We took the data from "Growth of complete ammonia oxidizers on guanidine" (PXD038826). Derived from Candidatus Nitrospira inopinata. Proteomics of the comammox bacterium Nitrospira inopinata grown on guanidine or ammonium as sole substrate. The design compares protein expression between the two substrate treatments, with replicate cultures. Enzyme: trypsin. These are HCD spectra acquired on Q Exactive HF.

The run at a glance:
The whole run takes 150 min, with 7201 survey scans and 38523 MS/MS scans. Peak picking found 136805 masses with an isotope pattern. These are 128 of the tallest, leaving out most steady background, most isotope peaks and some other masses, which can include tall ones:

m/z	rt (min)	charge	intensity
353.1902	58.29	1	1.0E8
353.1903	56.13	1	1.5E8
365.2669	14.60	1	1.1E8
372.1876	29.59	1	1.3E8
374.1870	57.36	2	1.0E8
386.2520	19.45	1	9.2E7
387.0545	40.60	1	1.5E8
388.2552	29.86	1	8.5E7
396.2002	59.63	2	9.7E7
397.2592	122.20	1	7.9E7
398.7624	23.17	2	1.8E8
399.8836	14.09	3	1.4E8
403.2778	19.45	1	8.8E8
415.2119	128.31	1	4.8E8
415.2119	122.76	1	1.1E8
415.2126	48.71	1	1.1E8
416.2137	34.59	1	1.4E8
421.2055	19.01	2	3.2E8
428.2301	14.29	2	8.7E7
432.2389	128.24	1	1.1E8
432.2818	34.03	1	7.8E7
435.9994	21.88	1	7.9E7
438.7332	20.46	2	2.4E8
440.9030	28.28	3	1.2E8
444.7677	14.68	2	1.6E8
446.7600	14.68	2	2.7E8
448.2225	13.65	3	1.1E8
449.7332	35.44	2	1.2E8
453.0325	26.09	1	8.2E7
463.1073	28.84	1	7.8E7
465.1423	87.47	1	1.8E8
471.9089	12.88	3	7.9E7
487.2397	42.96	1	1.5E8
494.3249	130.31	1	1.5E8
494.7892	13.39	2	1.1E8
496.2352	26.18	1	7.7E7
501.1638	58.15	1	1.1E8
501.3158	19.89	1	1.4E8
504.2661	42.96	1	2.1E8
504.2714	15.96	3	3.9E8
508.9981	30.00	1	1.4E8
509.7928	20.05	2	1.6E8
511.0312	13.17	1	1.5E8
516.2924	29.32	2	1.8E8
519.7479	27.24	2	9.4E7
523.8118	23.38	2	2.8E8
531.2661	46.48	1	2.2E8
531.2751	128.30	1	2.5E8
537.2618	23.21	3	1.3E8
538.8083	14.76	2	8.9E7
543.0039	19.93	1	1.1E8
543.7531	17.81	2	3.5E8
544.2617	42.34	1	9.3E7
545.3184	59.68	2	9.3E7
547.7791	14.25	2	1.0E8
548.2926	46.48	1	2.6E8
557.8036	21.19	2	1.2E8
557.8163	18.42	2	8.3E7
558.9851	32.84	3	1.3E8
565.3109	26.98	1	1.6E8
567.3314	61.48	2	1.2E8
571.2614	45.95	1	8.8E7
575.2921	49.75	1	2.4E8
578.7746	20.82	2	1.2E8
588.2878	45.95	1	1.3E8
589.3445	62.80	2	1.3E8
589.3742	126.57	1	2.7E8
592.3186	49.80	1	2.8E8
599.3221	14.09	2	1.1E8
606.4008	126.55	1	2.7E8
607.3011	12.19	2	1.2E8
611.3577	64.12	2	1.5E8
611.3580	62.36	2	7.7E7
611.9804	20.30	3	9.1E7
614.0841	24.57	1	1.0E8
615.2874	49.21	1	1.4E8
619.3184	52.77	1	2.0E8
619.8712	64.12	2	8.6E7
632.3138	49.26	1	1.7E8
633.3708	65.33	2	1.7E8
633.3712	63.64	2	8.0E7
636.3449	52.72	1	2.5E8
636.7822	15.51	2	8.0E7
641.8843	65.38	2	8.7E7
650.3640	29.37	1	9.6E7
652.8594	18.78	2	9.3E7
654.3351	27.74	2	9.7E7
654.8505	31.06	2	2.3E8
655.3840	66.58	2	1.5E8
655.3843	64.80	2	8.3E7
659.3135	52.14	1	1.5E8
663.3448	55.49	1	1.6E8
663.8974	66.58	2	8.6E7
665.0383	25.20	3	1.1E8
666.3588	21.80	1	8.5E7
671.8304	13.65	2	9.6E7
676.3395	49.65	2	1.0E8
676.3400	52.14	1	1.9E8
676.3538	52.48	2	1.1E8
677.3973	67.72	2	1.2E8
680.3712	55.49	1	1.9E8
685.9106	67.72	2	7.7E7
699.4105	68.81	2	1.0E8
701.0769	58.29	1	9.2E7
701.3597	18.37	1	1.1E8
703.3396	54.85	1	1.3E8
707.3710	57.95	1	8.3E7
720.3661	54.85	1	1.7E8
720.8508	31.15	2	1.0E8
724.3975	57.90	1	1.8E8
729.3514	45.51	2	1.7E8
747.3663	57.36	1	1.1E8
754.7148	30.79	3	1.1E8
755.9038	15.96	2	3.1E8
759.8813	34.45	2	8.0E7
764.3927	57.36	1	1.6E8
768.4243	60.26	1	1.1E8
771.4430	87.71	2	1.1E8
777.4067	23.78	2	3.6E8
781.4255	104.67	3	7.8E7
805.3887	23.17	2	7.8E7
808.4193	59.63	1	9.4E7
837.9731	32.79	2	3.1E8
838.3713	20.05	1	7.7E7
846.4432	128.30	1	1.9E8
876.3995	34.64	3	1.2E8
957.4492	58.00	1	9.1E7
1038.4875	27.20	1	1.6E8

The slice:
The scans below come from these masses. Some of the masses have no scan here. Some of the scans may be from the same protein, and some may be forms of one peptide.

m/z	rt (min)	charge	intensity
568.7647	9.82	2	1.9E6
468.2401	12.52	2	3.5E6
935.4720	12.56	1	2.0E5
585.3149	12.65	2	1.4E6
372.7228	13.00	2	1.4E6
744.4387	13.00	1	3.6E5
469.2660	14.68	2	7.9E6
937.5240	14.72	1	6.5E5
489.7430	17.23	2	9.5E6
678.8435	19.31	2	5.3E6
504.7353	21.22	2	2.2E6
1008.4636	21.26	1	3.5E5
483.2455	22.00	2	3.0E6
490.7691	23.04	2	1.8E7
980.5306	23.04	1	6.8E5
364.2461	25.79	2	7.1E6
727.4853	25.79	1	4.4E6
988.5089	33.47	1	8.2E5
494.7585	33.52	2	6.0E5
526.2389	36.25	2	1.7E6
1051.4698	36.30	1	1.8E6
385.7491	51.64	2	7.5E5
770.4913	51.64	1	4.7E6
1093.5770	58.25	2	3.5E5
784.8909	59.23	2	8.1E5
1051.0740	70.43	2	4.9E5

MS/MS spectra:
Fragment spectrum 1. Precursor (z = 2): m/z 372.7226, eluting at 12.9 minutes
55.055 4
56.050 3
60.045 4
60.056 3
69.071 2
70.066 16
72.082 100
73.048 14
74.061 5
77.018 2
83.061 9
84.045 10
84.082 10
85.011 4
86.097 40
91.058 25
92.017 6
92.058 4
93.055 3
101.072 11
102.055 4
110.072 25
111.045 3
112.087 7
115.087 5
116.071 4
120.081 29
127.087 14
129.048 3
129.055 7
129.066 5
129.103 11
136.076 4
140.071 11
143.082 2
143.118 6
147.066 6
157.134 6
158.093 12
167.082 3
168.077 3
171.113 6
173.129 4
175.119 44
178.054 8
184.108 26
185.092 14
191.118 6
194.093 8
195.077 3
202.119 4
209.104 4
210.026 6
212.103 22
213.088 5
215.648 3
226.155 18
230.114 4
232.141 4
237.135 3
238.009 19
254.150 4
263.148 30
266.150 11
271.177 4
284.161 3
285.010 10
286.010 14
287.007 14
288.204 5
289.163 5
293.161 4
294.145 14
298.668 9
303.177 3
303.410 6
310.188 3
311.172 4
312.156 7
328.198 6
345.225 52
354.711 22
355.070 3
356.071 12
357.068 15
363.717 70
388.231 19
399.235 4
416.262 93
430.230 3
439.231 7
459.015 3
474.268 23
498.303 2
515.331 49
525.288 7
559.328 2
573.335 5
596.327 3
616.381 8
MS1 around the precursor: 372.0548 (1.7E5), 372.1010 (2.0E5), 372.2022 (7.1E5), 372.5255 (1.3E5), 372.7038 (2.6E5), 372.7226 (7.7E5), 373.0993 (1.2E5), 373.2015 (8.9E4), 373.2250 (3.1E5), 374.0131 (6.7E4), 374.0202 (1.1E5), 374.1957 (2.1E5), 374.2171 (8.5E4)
Ions assigned: y1 +R 175.119; y2 +L 288.204; y3 +G 345.225; y4 +A 416.262; y5 +V 515.331; y6 +T 616.381; b2 +QT 230.114; y1-NH3 158.093; y2-NH3 271.177; y3-NH3 328.198; y4-NH3 399.235; y5-NH3 498.303; b2-H2O 212.103; b2-NH3 213.088; b3-H2O 311.172; b3-NH3 312.156; b5-H2O 439.231; a1 101.072; a2 202.119; precursor-H2O++ 363.717; int AG 129.066; int VA-CO 143.118; int VA 171.113; imm(V) 72.082; imm(T) 74.061; imm(Q-NH3) 84.045; imm(L/I) 86.097; imm(R-NH3) 112.087
First choice: QTVAGLR (0.99)

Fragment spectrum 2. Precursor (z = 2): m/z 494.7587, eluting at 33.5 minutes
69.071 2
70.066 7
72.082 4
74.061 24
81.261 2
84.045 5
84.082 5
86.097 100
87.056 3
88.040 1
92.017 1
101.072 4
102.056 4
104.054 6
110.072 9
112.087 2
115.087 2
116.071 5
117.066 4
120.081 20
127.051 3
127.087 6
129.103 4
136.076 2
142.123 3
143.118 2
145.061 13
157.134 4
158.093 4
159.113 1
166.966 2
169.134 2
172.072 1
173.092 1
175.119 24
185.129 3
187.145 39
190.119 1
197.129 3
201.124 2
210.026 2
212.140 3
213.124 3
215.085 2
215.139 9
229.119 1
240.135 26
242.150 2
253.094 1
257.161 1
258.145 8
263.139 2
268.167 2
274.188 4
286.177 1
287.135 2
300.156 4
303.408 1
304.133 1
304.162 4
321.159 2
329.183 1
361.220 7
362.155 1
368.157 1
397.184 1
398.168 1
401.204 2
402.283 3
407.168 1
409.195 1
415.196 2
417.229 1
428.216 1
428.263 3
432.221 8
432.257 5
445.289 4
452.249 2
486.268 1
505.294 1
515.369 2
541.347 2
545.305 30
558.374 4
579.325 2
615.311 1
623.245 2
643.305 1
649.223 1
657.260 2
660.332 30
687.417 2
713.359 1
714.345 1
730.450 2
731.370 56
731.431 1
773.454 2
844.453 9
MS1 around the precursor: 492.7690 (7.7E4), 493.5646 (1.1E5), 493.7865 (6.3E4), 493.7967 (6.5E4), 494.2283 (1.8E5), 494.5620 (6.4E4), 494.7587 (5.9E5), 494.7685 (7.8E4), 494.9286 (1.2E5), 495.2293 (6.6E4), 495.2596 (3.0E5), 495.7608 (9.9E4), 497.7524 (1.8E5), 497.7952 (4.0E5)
Ions assigned: y1 +R 175.119; y2 +E 304.162; y3 +Q 432.221; y4 +L 545.305; y5 +D 660.332; y6 +A 731.370; y7 +I 844.453; b1 +(carb)-T 145.061; b2 +I 258.145; b3 +A 329.183; y1-NH3 158.093; y2-NH3 287.135; y3-NH3 415.196; y5-NH3 643.305; y6-H2O 713.359; y6-NH3 714.345; b2-H2O 240.135; a1 117.066; int IA-CO 157.134; int IA 185.129; int DL-CO 201.124; int DL 229.119; int LQ 242.150; int IAD 300.156; int ADLQ 428.216; imm(T) 74.061; imm(E-H2O) 84.045; imm(L/I) 86.097; imm(D) 88.040; imm(Q) 101.072; imm(E) 102.056; imm(R-NH3) 112.087
First choice: (carb)-TIADLQER (0.85)

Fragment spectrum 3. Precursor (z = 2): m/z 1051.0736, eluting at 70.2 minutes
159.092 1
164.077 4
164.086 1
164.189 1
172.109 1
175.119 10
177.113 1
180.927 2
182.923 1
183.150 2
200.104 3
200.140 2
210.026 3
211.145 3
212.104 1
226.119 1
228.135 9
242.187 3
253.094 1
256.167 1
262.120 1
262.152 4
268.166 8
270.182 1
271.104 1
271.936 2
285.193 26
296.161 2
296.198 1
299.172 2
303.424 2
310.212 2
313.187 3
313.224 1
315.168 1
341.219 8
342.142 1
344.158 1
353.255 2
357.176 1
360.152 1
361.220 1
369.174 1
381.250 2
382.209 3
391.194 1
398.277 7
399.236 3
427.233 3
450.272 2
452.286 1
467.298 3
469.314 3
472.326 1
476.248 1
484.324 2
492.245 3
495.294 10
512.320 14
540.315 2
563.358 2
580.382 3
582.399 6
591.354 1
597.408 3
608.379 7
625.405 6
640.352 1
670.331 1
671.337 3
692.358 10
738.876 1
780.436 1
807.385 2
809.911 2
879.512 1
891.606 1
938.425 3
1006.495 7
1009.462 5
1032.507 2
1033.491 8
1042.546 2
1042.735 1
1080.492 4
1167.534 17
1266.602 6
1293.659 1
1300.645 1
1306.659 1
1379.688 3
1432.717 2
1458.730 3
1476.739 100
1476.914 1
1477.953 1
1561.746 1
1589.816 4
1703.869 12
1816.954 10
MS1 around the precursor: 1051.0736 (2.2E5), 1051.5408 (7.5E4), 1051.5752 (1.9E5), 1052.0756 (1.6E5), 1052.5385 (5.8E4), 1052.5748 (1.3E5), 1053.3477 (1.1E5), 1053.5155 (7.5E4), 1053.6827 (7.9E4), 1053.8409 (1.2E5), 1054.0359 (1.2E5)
Ions assigned: y1 +R 175.119; y2 +S 262.152; y3 +E 391.194; y4 +T 492.245; y6 +TV 692.358; y7 +D 807.385; y8 +M 938.425; y9 +A 1009.462; y10 +A 1080.492; y11 +S 1167.534; y12 +V 1266.602; y13 +L 1379.688; y14 +P 1476.739; y14++ 738.876; y15 +I 1589.816; y16 +N 1703.869; y17 +I 1816.954; b2 +IK(carb) 285.193; b3 +I 398.277; b4 +N 512.320; b5 +I 625.405; y14-H2O 1458.730; b2-NH3 268.166; b3-NH3 381.250; b4-NH3 495.294; b5-NH3 608.379; a4 484.324; a5 597.408; int IP-CO 183.150; int IN-CO 200.140; int IP 211.145; int IN 228.135; int PLV 310.212; int INI 341.219; int K(carb)IN 399.236
First choice: IK(carb)INIPLVSAAMDTVTESR (0.75); alternatively (carb)-IKINIPLVSAAMDTVTESR (0.15)
The site of the modification is ambiguous.

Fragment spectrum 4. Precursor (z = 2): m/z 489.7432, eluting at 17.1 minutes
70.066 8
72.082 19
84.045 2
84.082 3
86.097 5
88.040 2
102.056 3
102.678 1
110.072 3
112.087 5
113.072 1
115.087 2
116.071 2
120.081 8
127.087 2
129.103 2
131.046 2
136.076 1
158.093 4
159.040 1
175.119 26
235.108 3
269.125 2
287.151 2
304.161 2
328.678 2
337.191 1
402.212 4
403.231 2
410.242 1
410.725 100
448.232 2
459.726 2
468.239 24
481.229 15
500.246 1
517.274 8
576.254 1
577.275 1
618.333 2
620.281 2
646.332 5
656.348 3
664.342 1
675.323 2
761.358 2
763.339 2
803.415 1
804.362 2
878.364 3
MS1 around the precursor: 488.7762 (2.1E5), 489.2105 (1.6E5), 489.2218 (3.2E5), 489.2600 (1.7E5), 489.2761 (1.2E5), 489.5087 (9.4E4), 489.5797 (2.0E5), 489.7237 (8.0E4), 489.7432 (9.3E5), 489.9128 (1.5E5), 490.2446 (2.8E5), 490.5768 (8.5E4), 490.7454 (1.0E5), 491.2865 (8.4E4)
Ions assigned: y1 +R 175.119; y2 +E 304.161; y3 +V 403.231; y4 +N 517.274; y5++ +R 337.191; y6++ +F 410.725; b1 +(carb)-D 159.040; b4 +FRN 576.254; b5 +V 675.323; b6 +E 804.362; y1-NH3 158.093; y4-NH3 500.246; y5-NH3 656.348; y5-NH3++ 328.678; y6-NH3 803.415; y6-NH3++ 402.212; a1 131.046; precursor-NH3++ 481.229; imm(V) 72.082; imm(E-H2O) 84.045; imm(D) 88.040; imm(E) 102.056; imm(R-NH3) 112.087; imm(F) 120.081
First choice: (carb)-DFRNVER (0.85)

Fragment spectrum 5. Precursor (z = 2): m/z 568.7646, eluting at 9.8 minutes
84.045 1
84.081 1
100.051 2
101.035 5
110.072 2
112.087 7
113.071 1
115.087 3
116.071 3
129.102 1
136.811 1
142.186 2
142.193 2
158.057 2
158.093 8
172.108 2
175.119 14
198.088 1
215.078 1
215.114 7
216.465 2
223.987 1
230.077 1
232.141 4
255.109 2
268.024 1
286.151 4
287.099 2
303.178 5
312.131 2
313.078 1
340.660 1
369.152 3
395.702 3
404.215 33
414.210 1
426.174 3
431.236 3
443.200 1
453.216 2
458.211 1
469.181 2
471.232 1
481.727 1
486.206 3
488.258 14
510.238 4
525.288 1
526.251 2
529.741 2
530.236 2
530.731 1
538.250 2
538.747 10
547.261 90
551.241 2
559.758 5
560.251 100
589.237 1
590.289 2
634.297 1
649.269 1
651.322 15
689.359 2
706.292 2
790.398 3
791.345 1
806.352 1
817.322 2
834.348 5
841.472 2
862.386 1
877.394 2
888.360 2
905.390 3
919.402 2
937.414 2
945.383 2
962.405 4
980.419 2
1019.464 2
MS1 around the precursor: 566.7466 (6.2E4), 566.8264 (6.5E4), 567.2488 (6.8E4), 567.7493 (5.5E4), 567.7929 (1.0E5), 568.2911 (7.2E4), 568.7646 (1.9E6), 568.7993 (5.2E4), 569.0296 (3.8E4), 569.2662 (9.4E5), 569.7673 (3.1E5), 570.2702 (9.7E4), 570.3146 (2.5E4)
Ions assigned: y1 +R 175.119; y2 +G 232.141; y3 +A 303.178; y4 +Q 431.236; y5 +G 488.258; y6 +Y 651.322; y7++ +R 404.215; b1 +(carb)-G 101.035; b2 +G 158.057; b3 +G 215.078; b5 +DR 486.206; b6 +Y 649.269; b7 +G 706.292; b8 +Q 834.348; b9 +A 905.390; b10 +G 962.405; y1-NH3 158.093; y2-NH3 215.114; y3-NH3 286.151; y4-NH3 414.210; y5-NH3 471.232; y6-NH3 634.297; y7-NH3 790.398; y7-NH3++ 395.702; y8-NH3++ 453.216; y9-NH3++ 481.727; y10-NH3 1019.464; y10-NH3++ 510.238; b5-NH3 469.181; b8-NH3 817.322; b9-NH3 888.360; b10-NH3 945.383; a5 458.211; a8 806.352; a9 877.394; precursor-H2O++ 559.758; precursor-NH3++ 560.251; int GGD 230.077; imm(Q-NH3) 84.045; imm(R-NH3) 112.087
First choice: (carb)-GGGDRYGQAGR (0.90)

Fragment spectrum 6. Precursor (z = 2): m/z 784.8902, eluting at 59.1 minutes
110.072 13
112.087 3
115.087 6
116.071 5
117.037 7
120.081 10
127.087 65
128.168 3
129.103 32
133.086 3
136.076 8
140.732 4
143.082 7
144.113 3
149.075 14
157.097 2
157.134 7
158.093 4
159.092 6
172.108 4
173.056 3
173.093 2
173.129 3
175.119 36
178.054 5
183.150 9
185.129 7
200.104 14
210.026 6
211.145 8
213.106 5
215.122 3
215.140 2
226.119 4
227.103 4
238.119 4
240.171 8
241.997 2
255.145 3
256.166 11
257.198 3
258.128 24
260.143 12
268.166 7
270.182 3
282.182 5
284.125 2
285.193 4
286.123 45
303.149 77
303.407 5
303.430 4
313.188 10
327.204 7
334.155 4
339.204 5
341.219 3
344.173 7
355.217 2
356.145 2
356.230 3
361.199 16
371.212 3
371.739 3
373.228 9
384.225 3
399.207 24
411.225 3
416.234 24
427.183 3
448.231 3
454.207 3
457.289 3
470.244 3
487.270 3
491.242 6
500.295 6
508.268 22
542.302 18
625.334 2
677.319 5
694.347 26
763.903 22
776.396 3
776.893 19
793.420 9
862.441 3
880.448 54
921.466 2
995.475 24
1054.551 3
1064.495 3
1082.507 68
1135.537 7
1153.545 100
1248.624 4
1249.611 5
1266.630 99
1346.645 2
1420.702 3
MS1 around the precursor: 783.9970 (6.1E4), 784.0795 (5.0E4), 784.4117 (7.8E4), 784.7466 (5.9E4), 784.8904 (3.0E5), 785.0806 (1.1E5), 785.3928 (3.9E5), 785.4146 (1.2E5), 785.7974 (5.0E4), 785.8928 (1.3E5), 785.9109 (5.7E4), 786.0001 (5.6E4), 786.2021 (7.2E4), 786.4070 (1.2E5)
Ions assigned: y1 +R 175.119; y2 +W 361.199; y3 +F 508.268; y4 +W 694.347; y5 +V 793.420; y6 +S 880.448; y7 +D 995.475; y8 +S 1082.507; y9 +A 1153.545; y10 +L 1266.630; b2 +MK(carb) 303.149; b3 +L 416.234; b4 +A 487.270; y1-NH3 158.093; y2-NH3 344.173; y3-NH3 491.242; y4-NH3 677.319; y5-NH3 776.396; y6-H2O 862.441; y8-H2O 1064.495; y9-H2O 1135.537; y10-H2O 1248.624; y10-NH3 1249.611; y11-NH3 1420.702; b2-NH3 286.123; b3-NH3 399.207; b4-NH3 470.244; int LA-CO 157.134; int LA 185.129; int K(carb)L-CO 257.198; int K(carb)L 285.193; int WF 334.155; int K(carb)LA 356.230; imm(R-NH3) 112.087; imm(F) 120.081; imm(W) 159.092
First choice: MK(carb)LASDSVWFWR (0.90)

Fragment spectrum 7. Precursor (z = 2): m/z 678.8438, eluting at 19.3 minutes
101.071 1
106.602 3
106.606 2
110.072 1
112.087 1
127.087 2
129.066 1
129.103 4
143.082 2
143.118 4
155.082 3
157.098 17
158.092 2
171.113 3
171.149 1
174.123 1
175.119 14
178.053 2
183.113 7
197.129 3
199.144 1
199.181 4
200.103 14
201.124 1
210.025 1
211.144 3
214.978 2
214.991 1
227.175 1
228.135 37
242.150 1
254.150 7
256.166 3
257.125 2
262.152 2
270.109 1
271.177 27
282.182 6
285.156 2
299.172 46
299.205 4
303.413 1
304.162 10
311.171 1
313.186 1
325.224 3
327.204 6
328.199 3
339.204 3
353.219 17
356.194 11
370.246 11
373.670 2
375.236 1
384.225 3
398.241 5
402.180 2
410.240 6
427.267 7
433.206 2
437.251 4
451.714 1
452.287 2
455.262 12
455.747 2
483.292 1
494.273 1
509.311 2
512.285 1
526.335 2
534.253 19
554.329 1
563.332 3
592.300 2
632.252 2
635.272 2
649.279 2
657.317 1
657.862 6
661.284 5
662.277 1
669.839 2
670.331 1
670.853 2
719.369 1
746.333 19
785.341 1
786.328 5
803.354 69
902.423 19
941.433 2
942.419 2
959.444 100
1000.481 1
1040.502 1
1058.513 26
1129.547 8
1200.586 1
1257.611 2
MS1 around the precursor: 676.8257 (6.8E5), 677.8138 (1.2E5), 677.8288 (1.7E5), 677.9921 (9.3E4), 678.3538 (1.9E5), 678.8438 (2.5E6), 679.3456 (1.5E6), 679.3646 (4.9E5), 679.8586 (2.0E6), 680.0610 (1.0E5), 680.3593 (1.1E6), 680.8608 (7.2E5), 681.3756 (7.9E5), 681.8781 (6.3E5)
Ions assigned: y1 +R 175.119; y2 +E 304.162; y3 +E 433.206; y4 +T 534.253; y5 +D 649.279; y6 +P 746.333; y7 +G 803.354; y7++ 402.180; y8 +V 902.423; y8++ 451.714; y9 +G 959.444; y10 +V 1058.513; y11 +A 1129.547; y12 +A 1200.586; y13 +G 1257.611; b2 +VG 157.098; b3 +A 228.135; b4 +A 299.172; b5 +V 398.241; b6 +G 455.262; b7 +V 554.329; y1-NH3 158.092; y5-NH3 632.252; y7-H2O 785.341; y7-NH3 786.328; y9-H2O 941.433; y9-NH3 942.419; y10-H2O 1040.502; b6-H2O 437.251; a2 129.103; a4 271.177; a5 370.246; a6 427.267; a7 526.335; precursor-H2O++ 669.839; precursor-NH3++ 670.331; int GA-CO 101.071; int GP-CO 127.087; int GA 129.066; int AA 143.082; int AV-CO 143.118; int GP 155.082; int AV 171.113; int GAA 200.103; int AAV 242.150; int VGP 254.150; int VGV 256.166; int GPD 270.109; int GVGP 311.171; int VGVG 313.186; int AVGV 327.204; imm(R-NH3) 112.087
First choice: VGAAVGVGPDTEER (0.99)

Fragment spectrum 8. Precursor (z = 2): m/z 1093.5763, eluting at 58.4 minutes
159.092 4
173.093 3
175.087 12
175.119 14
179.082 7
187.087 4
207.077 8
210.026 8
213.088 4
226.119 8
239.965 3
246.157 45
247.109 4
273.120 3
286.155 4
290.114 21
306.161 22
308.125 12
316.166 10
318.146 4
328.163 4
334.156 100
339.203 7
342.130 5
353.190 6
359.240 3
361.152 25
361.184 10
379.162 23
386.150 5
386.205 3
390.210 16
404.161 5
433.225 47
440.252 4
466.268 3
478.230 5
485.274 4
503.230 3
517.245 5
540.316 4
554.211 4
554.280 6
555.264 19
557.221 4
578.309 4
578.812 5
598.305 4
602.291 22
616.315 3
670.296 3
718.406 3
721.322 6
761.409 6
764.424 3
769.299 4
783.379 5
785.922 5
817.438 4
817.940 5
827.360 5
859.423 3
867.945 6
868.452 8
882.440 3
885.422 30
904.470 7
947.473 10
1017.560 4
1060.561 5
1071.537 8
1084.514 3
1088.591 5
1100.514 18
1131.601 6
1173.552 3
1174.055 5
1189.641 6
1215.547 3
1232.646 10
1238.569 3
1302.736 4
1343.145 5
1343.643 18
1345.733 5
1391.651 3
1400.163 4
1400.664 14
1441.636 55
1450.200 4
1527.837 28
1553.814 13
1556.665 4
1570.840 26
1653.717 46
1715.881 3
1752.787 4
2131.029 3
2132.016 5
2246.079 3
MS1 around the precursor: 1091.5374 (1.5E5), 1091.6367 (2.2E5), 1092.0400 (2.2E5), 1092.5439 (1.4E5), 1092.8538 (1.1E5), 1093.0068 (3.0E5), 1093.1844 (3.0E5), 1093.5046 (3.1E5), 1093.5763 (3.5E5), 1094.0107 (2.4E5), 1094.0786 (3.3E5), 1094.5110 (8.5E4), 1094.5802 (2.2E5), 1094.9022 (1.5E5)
Ions assigned: y1 +R 175.119; y3 +AL 359.240; y6 +C(cam)AK(carb) 761.409; y8 +AD 947.473; y9 +I 1060.561; y10 +A 1131.601; y11 +T 1232.646; y12 +L 1345.733; y14 +PQ 1570.840; y14++ 785.922; b6 485.274; b7 +M 616.315; y14-NH3 1553.814; b4-H2O 339.203; b7-H2O 598.305
First choice: IVSGAGMPQLTAIADC(cam)AK(carb)ALR (0.35)

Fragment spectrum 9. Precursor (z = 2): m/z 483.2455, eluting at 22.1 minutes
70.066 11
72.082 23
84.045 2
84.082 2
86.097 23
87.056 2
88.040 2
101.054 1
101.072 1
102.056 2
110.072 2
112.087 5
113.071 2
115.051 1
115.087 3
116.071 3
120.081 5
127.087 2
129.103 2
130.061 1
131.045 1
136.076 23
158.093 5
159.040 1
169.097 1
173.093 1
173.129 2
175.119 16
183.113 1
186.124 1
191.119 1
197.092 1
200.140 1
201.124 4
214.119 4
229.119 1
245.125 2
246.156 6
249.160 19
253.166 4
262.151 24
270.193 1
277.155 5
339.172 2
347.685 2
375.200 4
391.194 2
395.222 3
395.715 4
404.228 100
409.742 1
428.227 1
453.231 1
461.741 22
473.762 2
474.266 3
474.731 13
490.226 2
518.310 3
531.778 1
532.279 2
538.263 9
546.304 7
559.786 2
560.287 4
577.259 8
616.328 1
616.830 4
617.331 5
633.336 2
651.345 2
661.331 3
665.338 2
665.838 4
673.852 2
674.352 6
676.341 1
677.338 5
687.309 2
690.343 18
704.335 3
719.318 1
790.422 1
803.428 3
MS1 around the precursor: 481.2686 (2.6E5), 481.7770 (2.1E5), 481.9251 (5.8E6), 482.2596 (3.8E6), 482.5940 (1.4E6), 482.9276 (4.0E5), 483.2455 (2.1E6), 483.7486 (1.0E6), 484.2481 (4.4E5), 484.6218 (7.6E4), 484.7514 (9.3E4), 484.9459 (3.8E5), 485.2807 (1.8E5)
Ions assigned: y1 +R 175.119; y2 +S 262.151; y3 +E 391.194; y4 +F 538.263; y5++ +R 347.685; y6++ +L 404.228; b1 +(carb)-D 159.040; b3 +LR 428.227; b5 +FE 704.335; y1-NH3 158.093; y2-NH3 245.125; y5-NH3 677.338; y5-NH3++ 339.172; y6-NH3 790.422; y6-H2O++ 395.222; y6-NH3++ 395.715; b5-NH3 687.309; a1 131.045; a5 676.341; precursor-NH3++ 474.731; int LR 270.193; int LRFE 546.304; imm(E-H2O) 84.045; imm(L/I) 86.097; imm(D) 88.040; imm(E) 102.056; imm(R-NH3) 112.087; imm(F) 120.081
First choice: (carb)-DLRFESR (0.85)

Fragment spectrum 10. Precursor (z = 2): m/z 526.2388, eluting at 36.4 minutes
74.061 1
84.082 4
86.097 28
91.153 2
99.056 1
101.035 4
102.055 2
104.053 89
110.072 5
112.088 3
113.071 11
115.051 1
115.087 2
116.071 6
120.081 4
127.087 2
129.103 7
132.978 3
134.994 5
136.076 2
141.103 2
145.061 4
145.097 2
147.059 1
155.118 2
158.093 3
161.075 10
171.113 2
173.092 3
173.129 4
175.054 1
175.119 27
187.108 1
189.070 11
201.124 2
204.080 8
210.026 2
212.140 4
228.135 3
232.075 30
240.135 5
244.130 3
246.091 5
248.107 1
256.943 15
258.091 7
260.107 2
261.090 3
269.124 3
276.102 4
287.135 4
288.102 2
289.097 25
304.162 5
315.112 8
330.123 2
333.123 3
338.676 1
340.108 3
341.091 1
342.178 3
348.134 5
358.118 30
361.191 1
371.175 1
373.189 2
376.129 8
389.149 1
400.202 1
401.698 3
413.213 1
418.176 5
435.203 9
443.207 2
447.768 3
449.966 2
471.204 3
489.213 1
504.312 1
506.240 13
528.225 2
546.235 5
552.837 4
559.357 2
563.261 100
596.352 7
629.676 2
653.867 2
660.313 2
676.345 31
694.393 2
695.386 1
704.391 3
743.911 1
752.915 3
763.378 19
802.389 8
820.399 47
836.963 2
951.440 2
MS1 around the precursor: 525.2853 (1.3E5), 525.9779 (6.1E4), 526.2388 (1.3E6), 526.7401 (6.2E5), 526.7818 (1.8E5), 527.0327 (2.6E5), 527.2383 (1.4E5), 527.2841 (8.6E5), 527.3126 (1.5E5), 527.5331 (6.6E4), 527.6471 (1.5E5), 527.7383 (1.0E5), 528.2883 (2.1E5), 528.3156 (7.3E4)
Ions assigned: y1 +R 175.119; y2 +E 304.162; y3 +M 435.203; y4 +A 506.240; y5 +G 563.261; y6 +I 676.345; y6++ 338.676; y7 +S 763.378; y8 +G 820.399; y9 +M 951.440; b1 +(carb)-G 101.035; b2 +M 232.075; b3 +G 289.097; b4 +S 376.129; b5 +I 489.213; b6 +G 546.235; y1-NH3 158.093; y2-NH3 287.135; y3-NH3 418.176; y7-H2O++ 373.189; y8-H2O 802.389; y8-H2O++ 401.698; b4-H2O 358.118; b5-H2O 471.204; b6-H2O 528.225; a2 204.080; a4 348.134; int GS 145.061; int MG-CO 161.075; int IG 171.113; int SI-CO 173.129; int MG 189.070; int SI 201.124; int MGS-H2O 258.091; int GAM 260.107; int ME 261.090; int MGS 276.102; int GAME 389.149; imm(L/I) 86.097; imm(E) 102.055; imm(M) 104.053; imm(R-NH3) 112.088
First choice: (carb)-GMGSIGAMER (0.90)

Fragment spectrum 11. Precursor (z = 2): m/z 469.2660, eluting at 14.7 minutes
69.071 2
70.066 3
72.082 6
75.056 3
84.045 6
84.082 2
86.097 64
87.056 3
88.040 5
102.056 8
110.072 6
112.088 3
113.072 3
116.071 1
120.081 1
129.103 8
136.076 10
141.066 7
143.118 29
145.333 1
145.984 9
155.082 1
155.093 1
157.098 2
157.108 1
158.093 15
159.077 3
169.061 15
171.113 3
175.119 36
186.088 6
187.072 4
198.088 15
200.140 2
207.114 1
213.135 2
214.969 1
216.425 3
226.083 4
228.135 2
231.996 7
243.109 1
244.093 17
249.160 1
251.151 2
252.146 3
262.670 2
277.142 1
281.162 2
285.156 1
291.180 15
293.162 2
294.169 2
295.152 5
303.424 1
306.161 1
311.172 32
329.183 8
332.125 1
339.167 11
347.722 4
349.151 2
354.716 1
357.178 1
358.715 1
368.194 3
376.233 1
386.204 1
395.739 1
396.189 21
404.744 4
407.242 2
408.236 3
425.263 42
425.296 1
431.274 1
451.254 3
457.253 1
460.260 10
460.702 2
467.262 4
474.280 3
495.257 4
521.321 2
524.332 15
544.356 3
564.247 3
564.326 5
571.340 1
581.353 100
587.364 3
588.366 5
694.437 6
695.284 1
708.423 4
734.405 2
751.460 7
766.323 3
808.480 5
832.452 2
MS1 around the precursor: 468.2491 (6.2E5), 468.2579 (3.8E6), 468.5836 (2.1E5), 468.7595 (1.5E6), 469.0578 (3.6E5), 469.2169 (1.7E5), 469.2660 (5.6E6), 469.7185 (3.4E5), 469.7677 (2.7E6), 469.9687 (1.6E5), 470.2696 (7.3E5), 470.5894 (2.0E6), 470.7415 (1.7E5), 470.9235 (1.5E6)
Ions assigned: y1 +R 175.119; y3 +IH 425.263; y4 +V 524.332; y4++ 262.670; y5 +G 581.353; y5++ 291.180; y6 +I 694.437; y6++ 347.722; y7 +G 751.460; y7++ 376.233; y8 +G 808.480; y8++ 404.744; b2 +EG 187.072; b3 +G 244.093; b4 +I 357.178; y1-H2O 157.108; y1-NH3 158.093; y2-H2O 294.169; y2-NH3 295.152; y3-NH3 408.236; y5-NH3 564.326; b2-H2O 169.061; b3-H2O 226.083; b4-H2O 339.167; b5-H2O 396.189; b6-H2O 495.257; a1 102.056; a2 159.077; a4 329.183; precursor-H2O++ 460.260; int GV-CO 129.103; int GI-CO 143.118; int GV 157.098; int GI 171.113; int GGI 228.135; int IH 251.151; int GGIG 285.156; int GVIH 407.242; imm(V) 72.082; imm(E-H2O) 84.045; imm(L/I) 86.097; imm(H) 110.072; imm(R-NH3) 112.088
First choice: EGGIGVIHR (0.99)

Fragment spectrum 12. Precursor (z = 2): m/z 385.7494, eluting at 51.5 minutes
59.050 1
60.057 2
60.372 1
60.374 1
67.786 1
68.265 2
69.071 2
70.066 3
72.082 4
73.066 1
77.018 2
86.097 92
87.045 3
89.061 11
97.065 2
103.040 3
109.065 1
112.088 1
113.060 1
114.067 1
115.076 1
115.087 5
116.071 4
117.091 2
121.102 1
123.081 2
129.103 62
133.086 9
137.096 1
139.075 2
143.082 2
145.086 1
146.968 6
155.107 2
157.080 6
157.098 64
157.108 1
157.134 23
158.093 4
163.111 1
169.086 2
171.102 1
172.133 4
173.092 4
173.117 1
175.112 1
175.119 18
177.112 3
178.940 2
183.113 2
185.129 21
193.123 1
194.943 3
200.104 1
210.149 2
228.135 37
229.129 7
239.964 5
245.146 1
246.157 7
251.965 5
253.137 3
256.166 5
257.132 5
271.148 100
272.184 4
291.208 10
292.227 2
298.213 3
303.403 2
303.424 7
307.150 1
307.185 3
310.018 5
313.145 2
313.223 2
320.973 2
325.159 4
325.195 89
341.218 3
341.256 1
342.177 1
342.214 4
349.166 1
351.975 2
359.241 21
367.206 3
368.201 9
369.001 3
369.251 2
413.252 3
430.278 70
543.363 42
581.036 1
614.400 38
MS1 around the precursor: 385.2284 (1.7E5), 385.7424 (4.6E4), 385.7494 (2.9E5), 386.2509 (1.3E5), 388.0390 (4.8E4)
Ions assigned: y1 +R 175.119; y2 +A 246.157; y3 +L 359.241; y4 +A 430.278; y5 +I 543.363; y5++ 272.184; y6 +A 614.400; b1 +(carb)-L 157.098; b2 +A 228.135; b3 +I 341.218; y1-H2O 157.108; y1-NH3 158.093; y2-NH3 229.129; y3-NH3 342.214; y4-NH3 413.252; a1 129.103; a3 313.223; int AI-CO 157.134; int AI 185.129; int AIA 256.166; int IAL 298.213; int AIAL 369.251; imm(L/I) 86.097; imm(R-NH3) 112.088
First choice: (carb)-LAIALAR (0.85)

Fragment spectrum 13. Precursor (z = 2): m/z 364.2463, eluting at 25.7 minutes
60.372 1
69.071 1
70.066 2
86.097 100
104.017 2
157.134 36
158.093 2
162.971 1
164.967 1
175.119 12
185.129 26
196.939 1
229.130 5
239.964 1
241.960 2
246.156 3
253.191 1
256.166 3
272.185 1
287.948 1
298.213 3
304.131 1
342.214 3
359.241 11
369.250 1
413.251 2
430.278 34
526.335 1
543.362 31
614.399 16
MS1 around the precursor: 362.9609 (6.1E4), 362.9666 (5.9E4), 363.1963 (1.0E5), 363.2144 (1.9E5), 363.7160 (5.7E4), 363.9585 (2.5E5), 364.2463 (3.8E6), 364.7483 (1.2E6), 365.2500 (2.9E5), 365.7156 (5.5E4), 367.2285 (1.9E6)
Against scan 12, this peptide measures about 43.01 Da lighter. Recurring here: that scan's y1, y2, y3, y4, y5, y5++ and y6. Shifted by that mass: scan 12's b2 to 185.129, b3 to 298.213.
Ions assigned: y1 +R 175.119; y2 +A 246.156; y3 +L 359.241; y4 +A 430.278; y5 +I 543.362; y5++ 272.185; y6 +A 614.399; b2 +LA 185.129; b3 +I 298.213; b4 +A 369.250; y1-NH3 158.093; y2-NH3 229.130; y3-NH3 342.214; y4-NH3 413.251; y5-NH3 526.335; a2 157.134; int AIA 256.166; imm(L/I) 86.097
First choice: LAIALAR (0.99)

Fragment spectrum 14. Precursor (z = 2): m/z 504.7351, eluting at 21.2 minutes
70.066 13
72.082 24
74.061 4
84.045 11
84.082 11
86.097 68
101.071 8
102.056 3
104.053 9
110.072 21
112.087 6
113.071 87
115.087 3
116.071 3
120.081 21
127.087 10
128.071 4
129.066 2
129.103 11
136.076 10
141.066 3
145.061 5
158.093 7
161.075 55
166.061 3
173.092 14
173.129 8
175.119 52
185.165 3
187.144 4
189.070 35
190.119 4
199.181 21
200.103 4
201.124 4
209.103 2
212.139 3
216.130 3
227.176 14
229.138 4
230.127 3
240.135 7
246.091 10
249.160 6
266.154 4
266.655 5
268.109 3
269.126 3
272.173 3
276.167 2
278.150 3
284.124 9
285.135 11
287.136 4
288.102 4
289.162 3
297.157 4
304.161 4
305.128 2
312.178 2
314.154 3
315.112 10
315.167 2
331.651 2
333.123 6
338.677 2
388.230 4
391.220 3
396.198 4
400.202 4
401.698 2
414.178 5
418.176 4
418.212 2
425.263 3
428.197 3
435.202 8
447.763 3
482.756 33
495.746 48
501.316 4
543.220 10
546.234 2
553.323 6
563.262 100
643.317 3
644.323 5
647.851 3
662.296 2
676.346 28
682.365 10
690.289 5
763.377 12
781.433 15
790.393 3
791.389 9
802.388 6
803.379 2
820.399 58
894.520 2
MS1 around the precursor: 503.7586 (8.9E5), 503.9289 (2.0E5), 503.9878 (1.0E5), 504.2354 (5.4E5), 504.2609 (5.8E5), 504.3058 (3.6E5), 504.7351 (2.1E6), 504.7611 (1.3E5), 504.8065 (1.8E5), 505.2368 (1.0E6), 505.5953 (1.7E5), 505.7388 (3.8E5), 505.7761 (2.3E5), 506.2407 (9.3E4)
Relative to scan 10, the neutral mass is about 43.01 Da lighter. Shared peaks include scan 10's y1, y2, y3, y5, y6, y6++, y7 and y8. Moved by the same mass: that scan's b2 to 189.070, b3 to 246.091, b4 to 333.123.
Ions assigned: y1 +R 175.119; y2 +E 304.161; y3 +M 435.202; y5 +GA 563.262; y6 +I 676.346; y6++ 338.677; y7 +S 763.377; y8 +G 820.399; b2 +GM 189.070; b3 +G 246.091; b4 +S 333.123; y1-NH3 158.093; y2-NH3 287.136; y3-NH3 418.176; y5-NH3 546.234; y8-H2O 802.388; y8-NH3 803.379; y8-H2O++ 401.698; b4-H2O 315.112; b5-H2O 428.197; a2 161.075; a4 305.128; int GA-CO 101.071; int GA 129.066; int GS 145.061; int SI-CO 173.129; int SI 201.124; int GSIG 315.167; imm(E-H2O) 84.045; imm(L/I) 86.097; imm(E) 102.056; imm(M) 104.053; imm(R-NH3) 112.087
First choice: GMGSIGAMER (0.99)

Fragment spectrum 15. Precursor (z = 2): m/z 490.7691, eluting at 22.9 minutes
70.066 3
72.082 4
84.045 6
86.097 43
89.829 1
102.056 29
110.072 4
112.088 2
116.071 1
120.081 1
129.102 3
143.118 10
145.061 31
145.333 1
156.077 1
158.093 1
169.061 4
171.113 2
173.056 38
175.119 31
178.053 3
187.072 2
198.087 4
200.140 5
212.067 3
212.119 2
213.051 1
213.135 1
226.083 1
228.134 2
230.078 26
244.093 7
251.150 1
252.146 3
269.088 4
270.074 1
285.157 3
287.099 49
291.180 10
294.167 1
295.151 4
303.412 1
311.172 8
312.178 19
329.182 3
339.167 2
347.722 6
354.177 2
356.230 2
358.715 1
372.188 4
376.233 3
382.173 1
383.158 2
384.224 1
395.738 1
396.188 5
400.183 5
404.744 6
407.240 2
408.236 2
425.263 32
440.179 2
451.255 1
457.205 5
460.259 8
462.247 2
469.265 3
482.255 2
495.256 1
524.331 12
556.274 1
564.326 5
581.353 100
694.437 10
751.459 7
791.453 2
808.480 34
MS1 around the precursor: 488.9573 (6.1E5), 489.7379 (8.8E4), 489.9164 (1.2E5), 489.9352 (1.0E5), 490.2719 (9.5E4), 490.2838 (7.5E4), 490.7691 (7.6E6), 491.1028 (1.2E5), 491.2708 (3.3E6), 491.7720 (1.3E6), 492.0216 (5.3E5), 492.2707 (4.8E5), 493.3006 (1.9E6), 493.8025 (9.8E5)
Compared with scan 11, this peptide measures about 43.01 Da heavier. The peaks in common include that scan's y5, y5++, y6, y6++, y7, y7++, y8 and y8++. Moved by the same mass: scan 11's b2 to 230.078, b3 to 287.099, b4 to 400.183.
Ions assigned: y1 +R 175.119; y2 +H 312.178; y3 +I 425.263; y4 +V 524.331; y5 +G 581.353; y5++ 291.180; y6 +I 694.437; y6++ 347.722; y7 +G 751.459; y7++ 376.233; y8 +G 808.480; y8++ 404.744; b1 +(carb)-E 173.056; b2 +G 230.078; b3 +G 287.099; b4 +I 400.183; b5 +G 457.205; b6 +V 556.274; y1-NH3 158.093; y2-H2O 294.167; y2-NH3 295.151; y3-NH3 408.236; y5-NH3 564.326; y8-NH3 791.453; b2-H2O 212.067; b3-H2O 269.088; b4-H2O 382.173; a1 145.061; a4 372.188; precursor-NH3++ 482.255; int GI-CO 143.118; int GI 171.113; int GGI 228.134; int IH 251.150; int GGIG 285.157; int GVIH 407.240; imm(V) 72.082; imm(E-H2O) 84.045; imm(L/I) 86.097; imm(E) 102.056; imm(H) 110.072; imm(R-NH3) 112.088
First choice: (carb)-EGGIGVIHR (0.90)

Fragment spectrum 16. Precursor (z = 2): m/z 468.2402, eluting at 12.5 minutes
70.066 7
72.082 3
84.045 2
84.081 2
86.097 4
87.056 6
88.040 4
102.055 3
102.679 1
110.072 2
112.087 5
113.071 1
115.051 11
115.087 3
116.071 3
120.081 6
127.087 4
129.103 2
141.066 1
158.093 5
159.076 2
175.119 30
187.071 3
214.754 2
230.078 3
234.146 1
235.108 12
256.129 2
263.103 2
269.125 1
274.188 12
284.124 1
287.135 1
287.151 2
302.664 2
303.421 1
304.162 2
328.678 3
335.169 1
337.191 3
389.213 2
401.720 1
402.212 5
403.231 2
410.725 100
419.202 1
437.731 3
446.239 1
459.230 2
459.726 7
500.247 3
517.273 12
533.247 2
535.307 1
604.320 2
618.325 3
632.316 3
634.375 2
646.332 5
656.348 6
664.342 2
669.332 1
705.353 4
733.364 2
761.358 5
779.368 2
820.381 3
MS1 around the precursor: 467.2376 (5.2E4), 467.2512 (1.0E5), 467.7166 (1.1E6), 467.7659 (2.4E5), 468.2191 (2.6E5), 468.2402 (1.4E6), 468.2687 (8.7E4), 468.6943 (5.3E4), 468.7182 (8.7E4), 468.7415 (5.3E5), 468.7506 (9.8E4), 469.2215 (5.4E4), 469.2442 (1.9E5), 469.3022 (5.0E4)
Relative to scan 4, this peptide measures about 43.01 Da lighter. The peaks in common include scan 4's y1, y2, y3, y4, y5++ and y6++. Shifted by that mass: that scan's b4 to 533.247, b5 to 632.316, b6 to 761.358.
Ions assigned: y1 +R 175.119; y2 +E 304.162; y3 +V 403.231; y4 +N 517.273; y5++ +R 337.191; y6++ +F 410.725; b2 +DF 263.103; b3 +R 419.202; b4 +N 533.247; b5 +V 632.316; b6 +E 761.358; y1-NH3 158.093; y2-NH3 287.135; y4-NH3 500.247; y5-NH3 656.348; y5-NH3++ 328.678; y6-H2O++ 401.720; y6-NH3++ 402.212; a1 88.040; a2 235.108; a5 604.320; a6 733.364; precursor-H2O++ 459.230; precursor-NH3++ 459.726; imm(V) 72.082; imm(E-H2O) 84.045; imm(N) 87.056; imm(E) 102.055; imm(R-NH3) 112.087; imm(F) 120.081
First choice: DFRNVER (0.99)

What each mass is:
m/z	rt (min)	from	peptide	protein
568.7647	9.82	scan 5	(carb)-GGGDRYGQAGR	guaB
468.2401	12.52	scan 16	DFRNVER	Putative Cytochrome c (A0A0S4KQ50)
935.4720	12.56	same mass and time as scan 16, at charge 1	DFRNVER	Putative Cytochrome c (A0A0S4KQ50)
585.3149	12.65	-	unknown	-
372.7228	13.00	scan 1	QTVAGLR	guaB
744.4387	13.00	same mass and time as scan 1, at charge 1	QTVAGLR	guaB
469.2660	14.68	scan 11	EGGIGVIHR	guaB
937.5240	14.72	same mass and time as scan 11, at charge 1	EGGIGVIHR	guaB
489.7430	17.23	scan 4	(carb)-DFRNVER	Putative Cytochrome c (A0A0S4KQ50)
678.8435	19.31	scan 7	VGAAVGVGPDTEER	guaB
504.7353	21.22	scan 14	GMGSIGAMER	guaB
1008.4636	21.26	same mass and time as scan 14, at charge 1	GMGSIGAMER	guaB
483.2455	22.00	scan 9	(carb)-DLRFESR	guaB
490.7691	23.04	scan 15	(carb)-EGGIGVIHR	guaB
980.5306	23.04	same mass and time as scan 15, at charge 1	(carb)-EGGIGVIHR	guaB
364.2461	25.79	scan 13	LAIALAR	guaB
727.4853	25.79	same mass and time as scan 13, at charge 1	LAIALAR	guaB
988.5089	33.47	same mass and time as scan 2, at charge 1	(carb)-TIADLQER	guaB
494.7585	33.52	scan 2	(carb)-TIADLQER	guaB
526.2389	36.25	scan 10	(carb)-GMGSIGAMER	guaB
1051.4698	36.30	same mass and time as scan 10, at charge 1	(carb)-GMGSIGAMER	guaB
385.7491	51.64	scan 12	(carb)-LAIALAR	guaB
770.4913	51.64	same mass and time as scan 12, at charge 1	(carb)-LAIALAR	guaB
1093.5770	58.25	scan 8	IVSGAGMPQLTAIADC(cam)AK(carb)ALR (only a guess)	guaB, if the peptide is right
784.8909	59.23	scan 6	MK(carb)LASDSVWFWR	Putative Cytochrome c (A0A0S4KQ50)
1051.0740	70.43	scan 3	IK(carb)INIPLVSAAMDTVTESR (site uncertain)	guaB

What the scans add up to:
- Scans 1, 2, 3, 5, 7, 9, 10, 11, 12, 13, 14 and 15: 9 peptides of Inosine-5'-monophosphate dehydrogenase (guaB, A0A0S4KYN7, Candidatus Nitrospira). These scans cover residues 39-73, 138-144, 219-232, 386-406, 448-455 and 461-467 of its 488 residues. Scan 8 may belong here too.
- Scans 4, 6 and 16: 2 peptides of Putative Cytochrome c (NITINOP_1588, A0A0S4KQ50, Candidatus Nitrospira). These scans cover residues 91-109 of its 169 residues.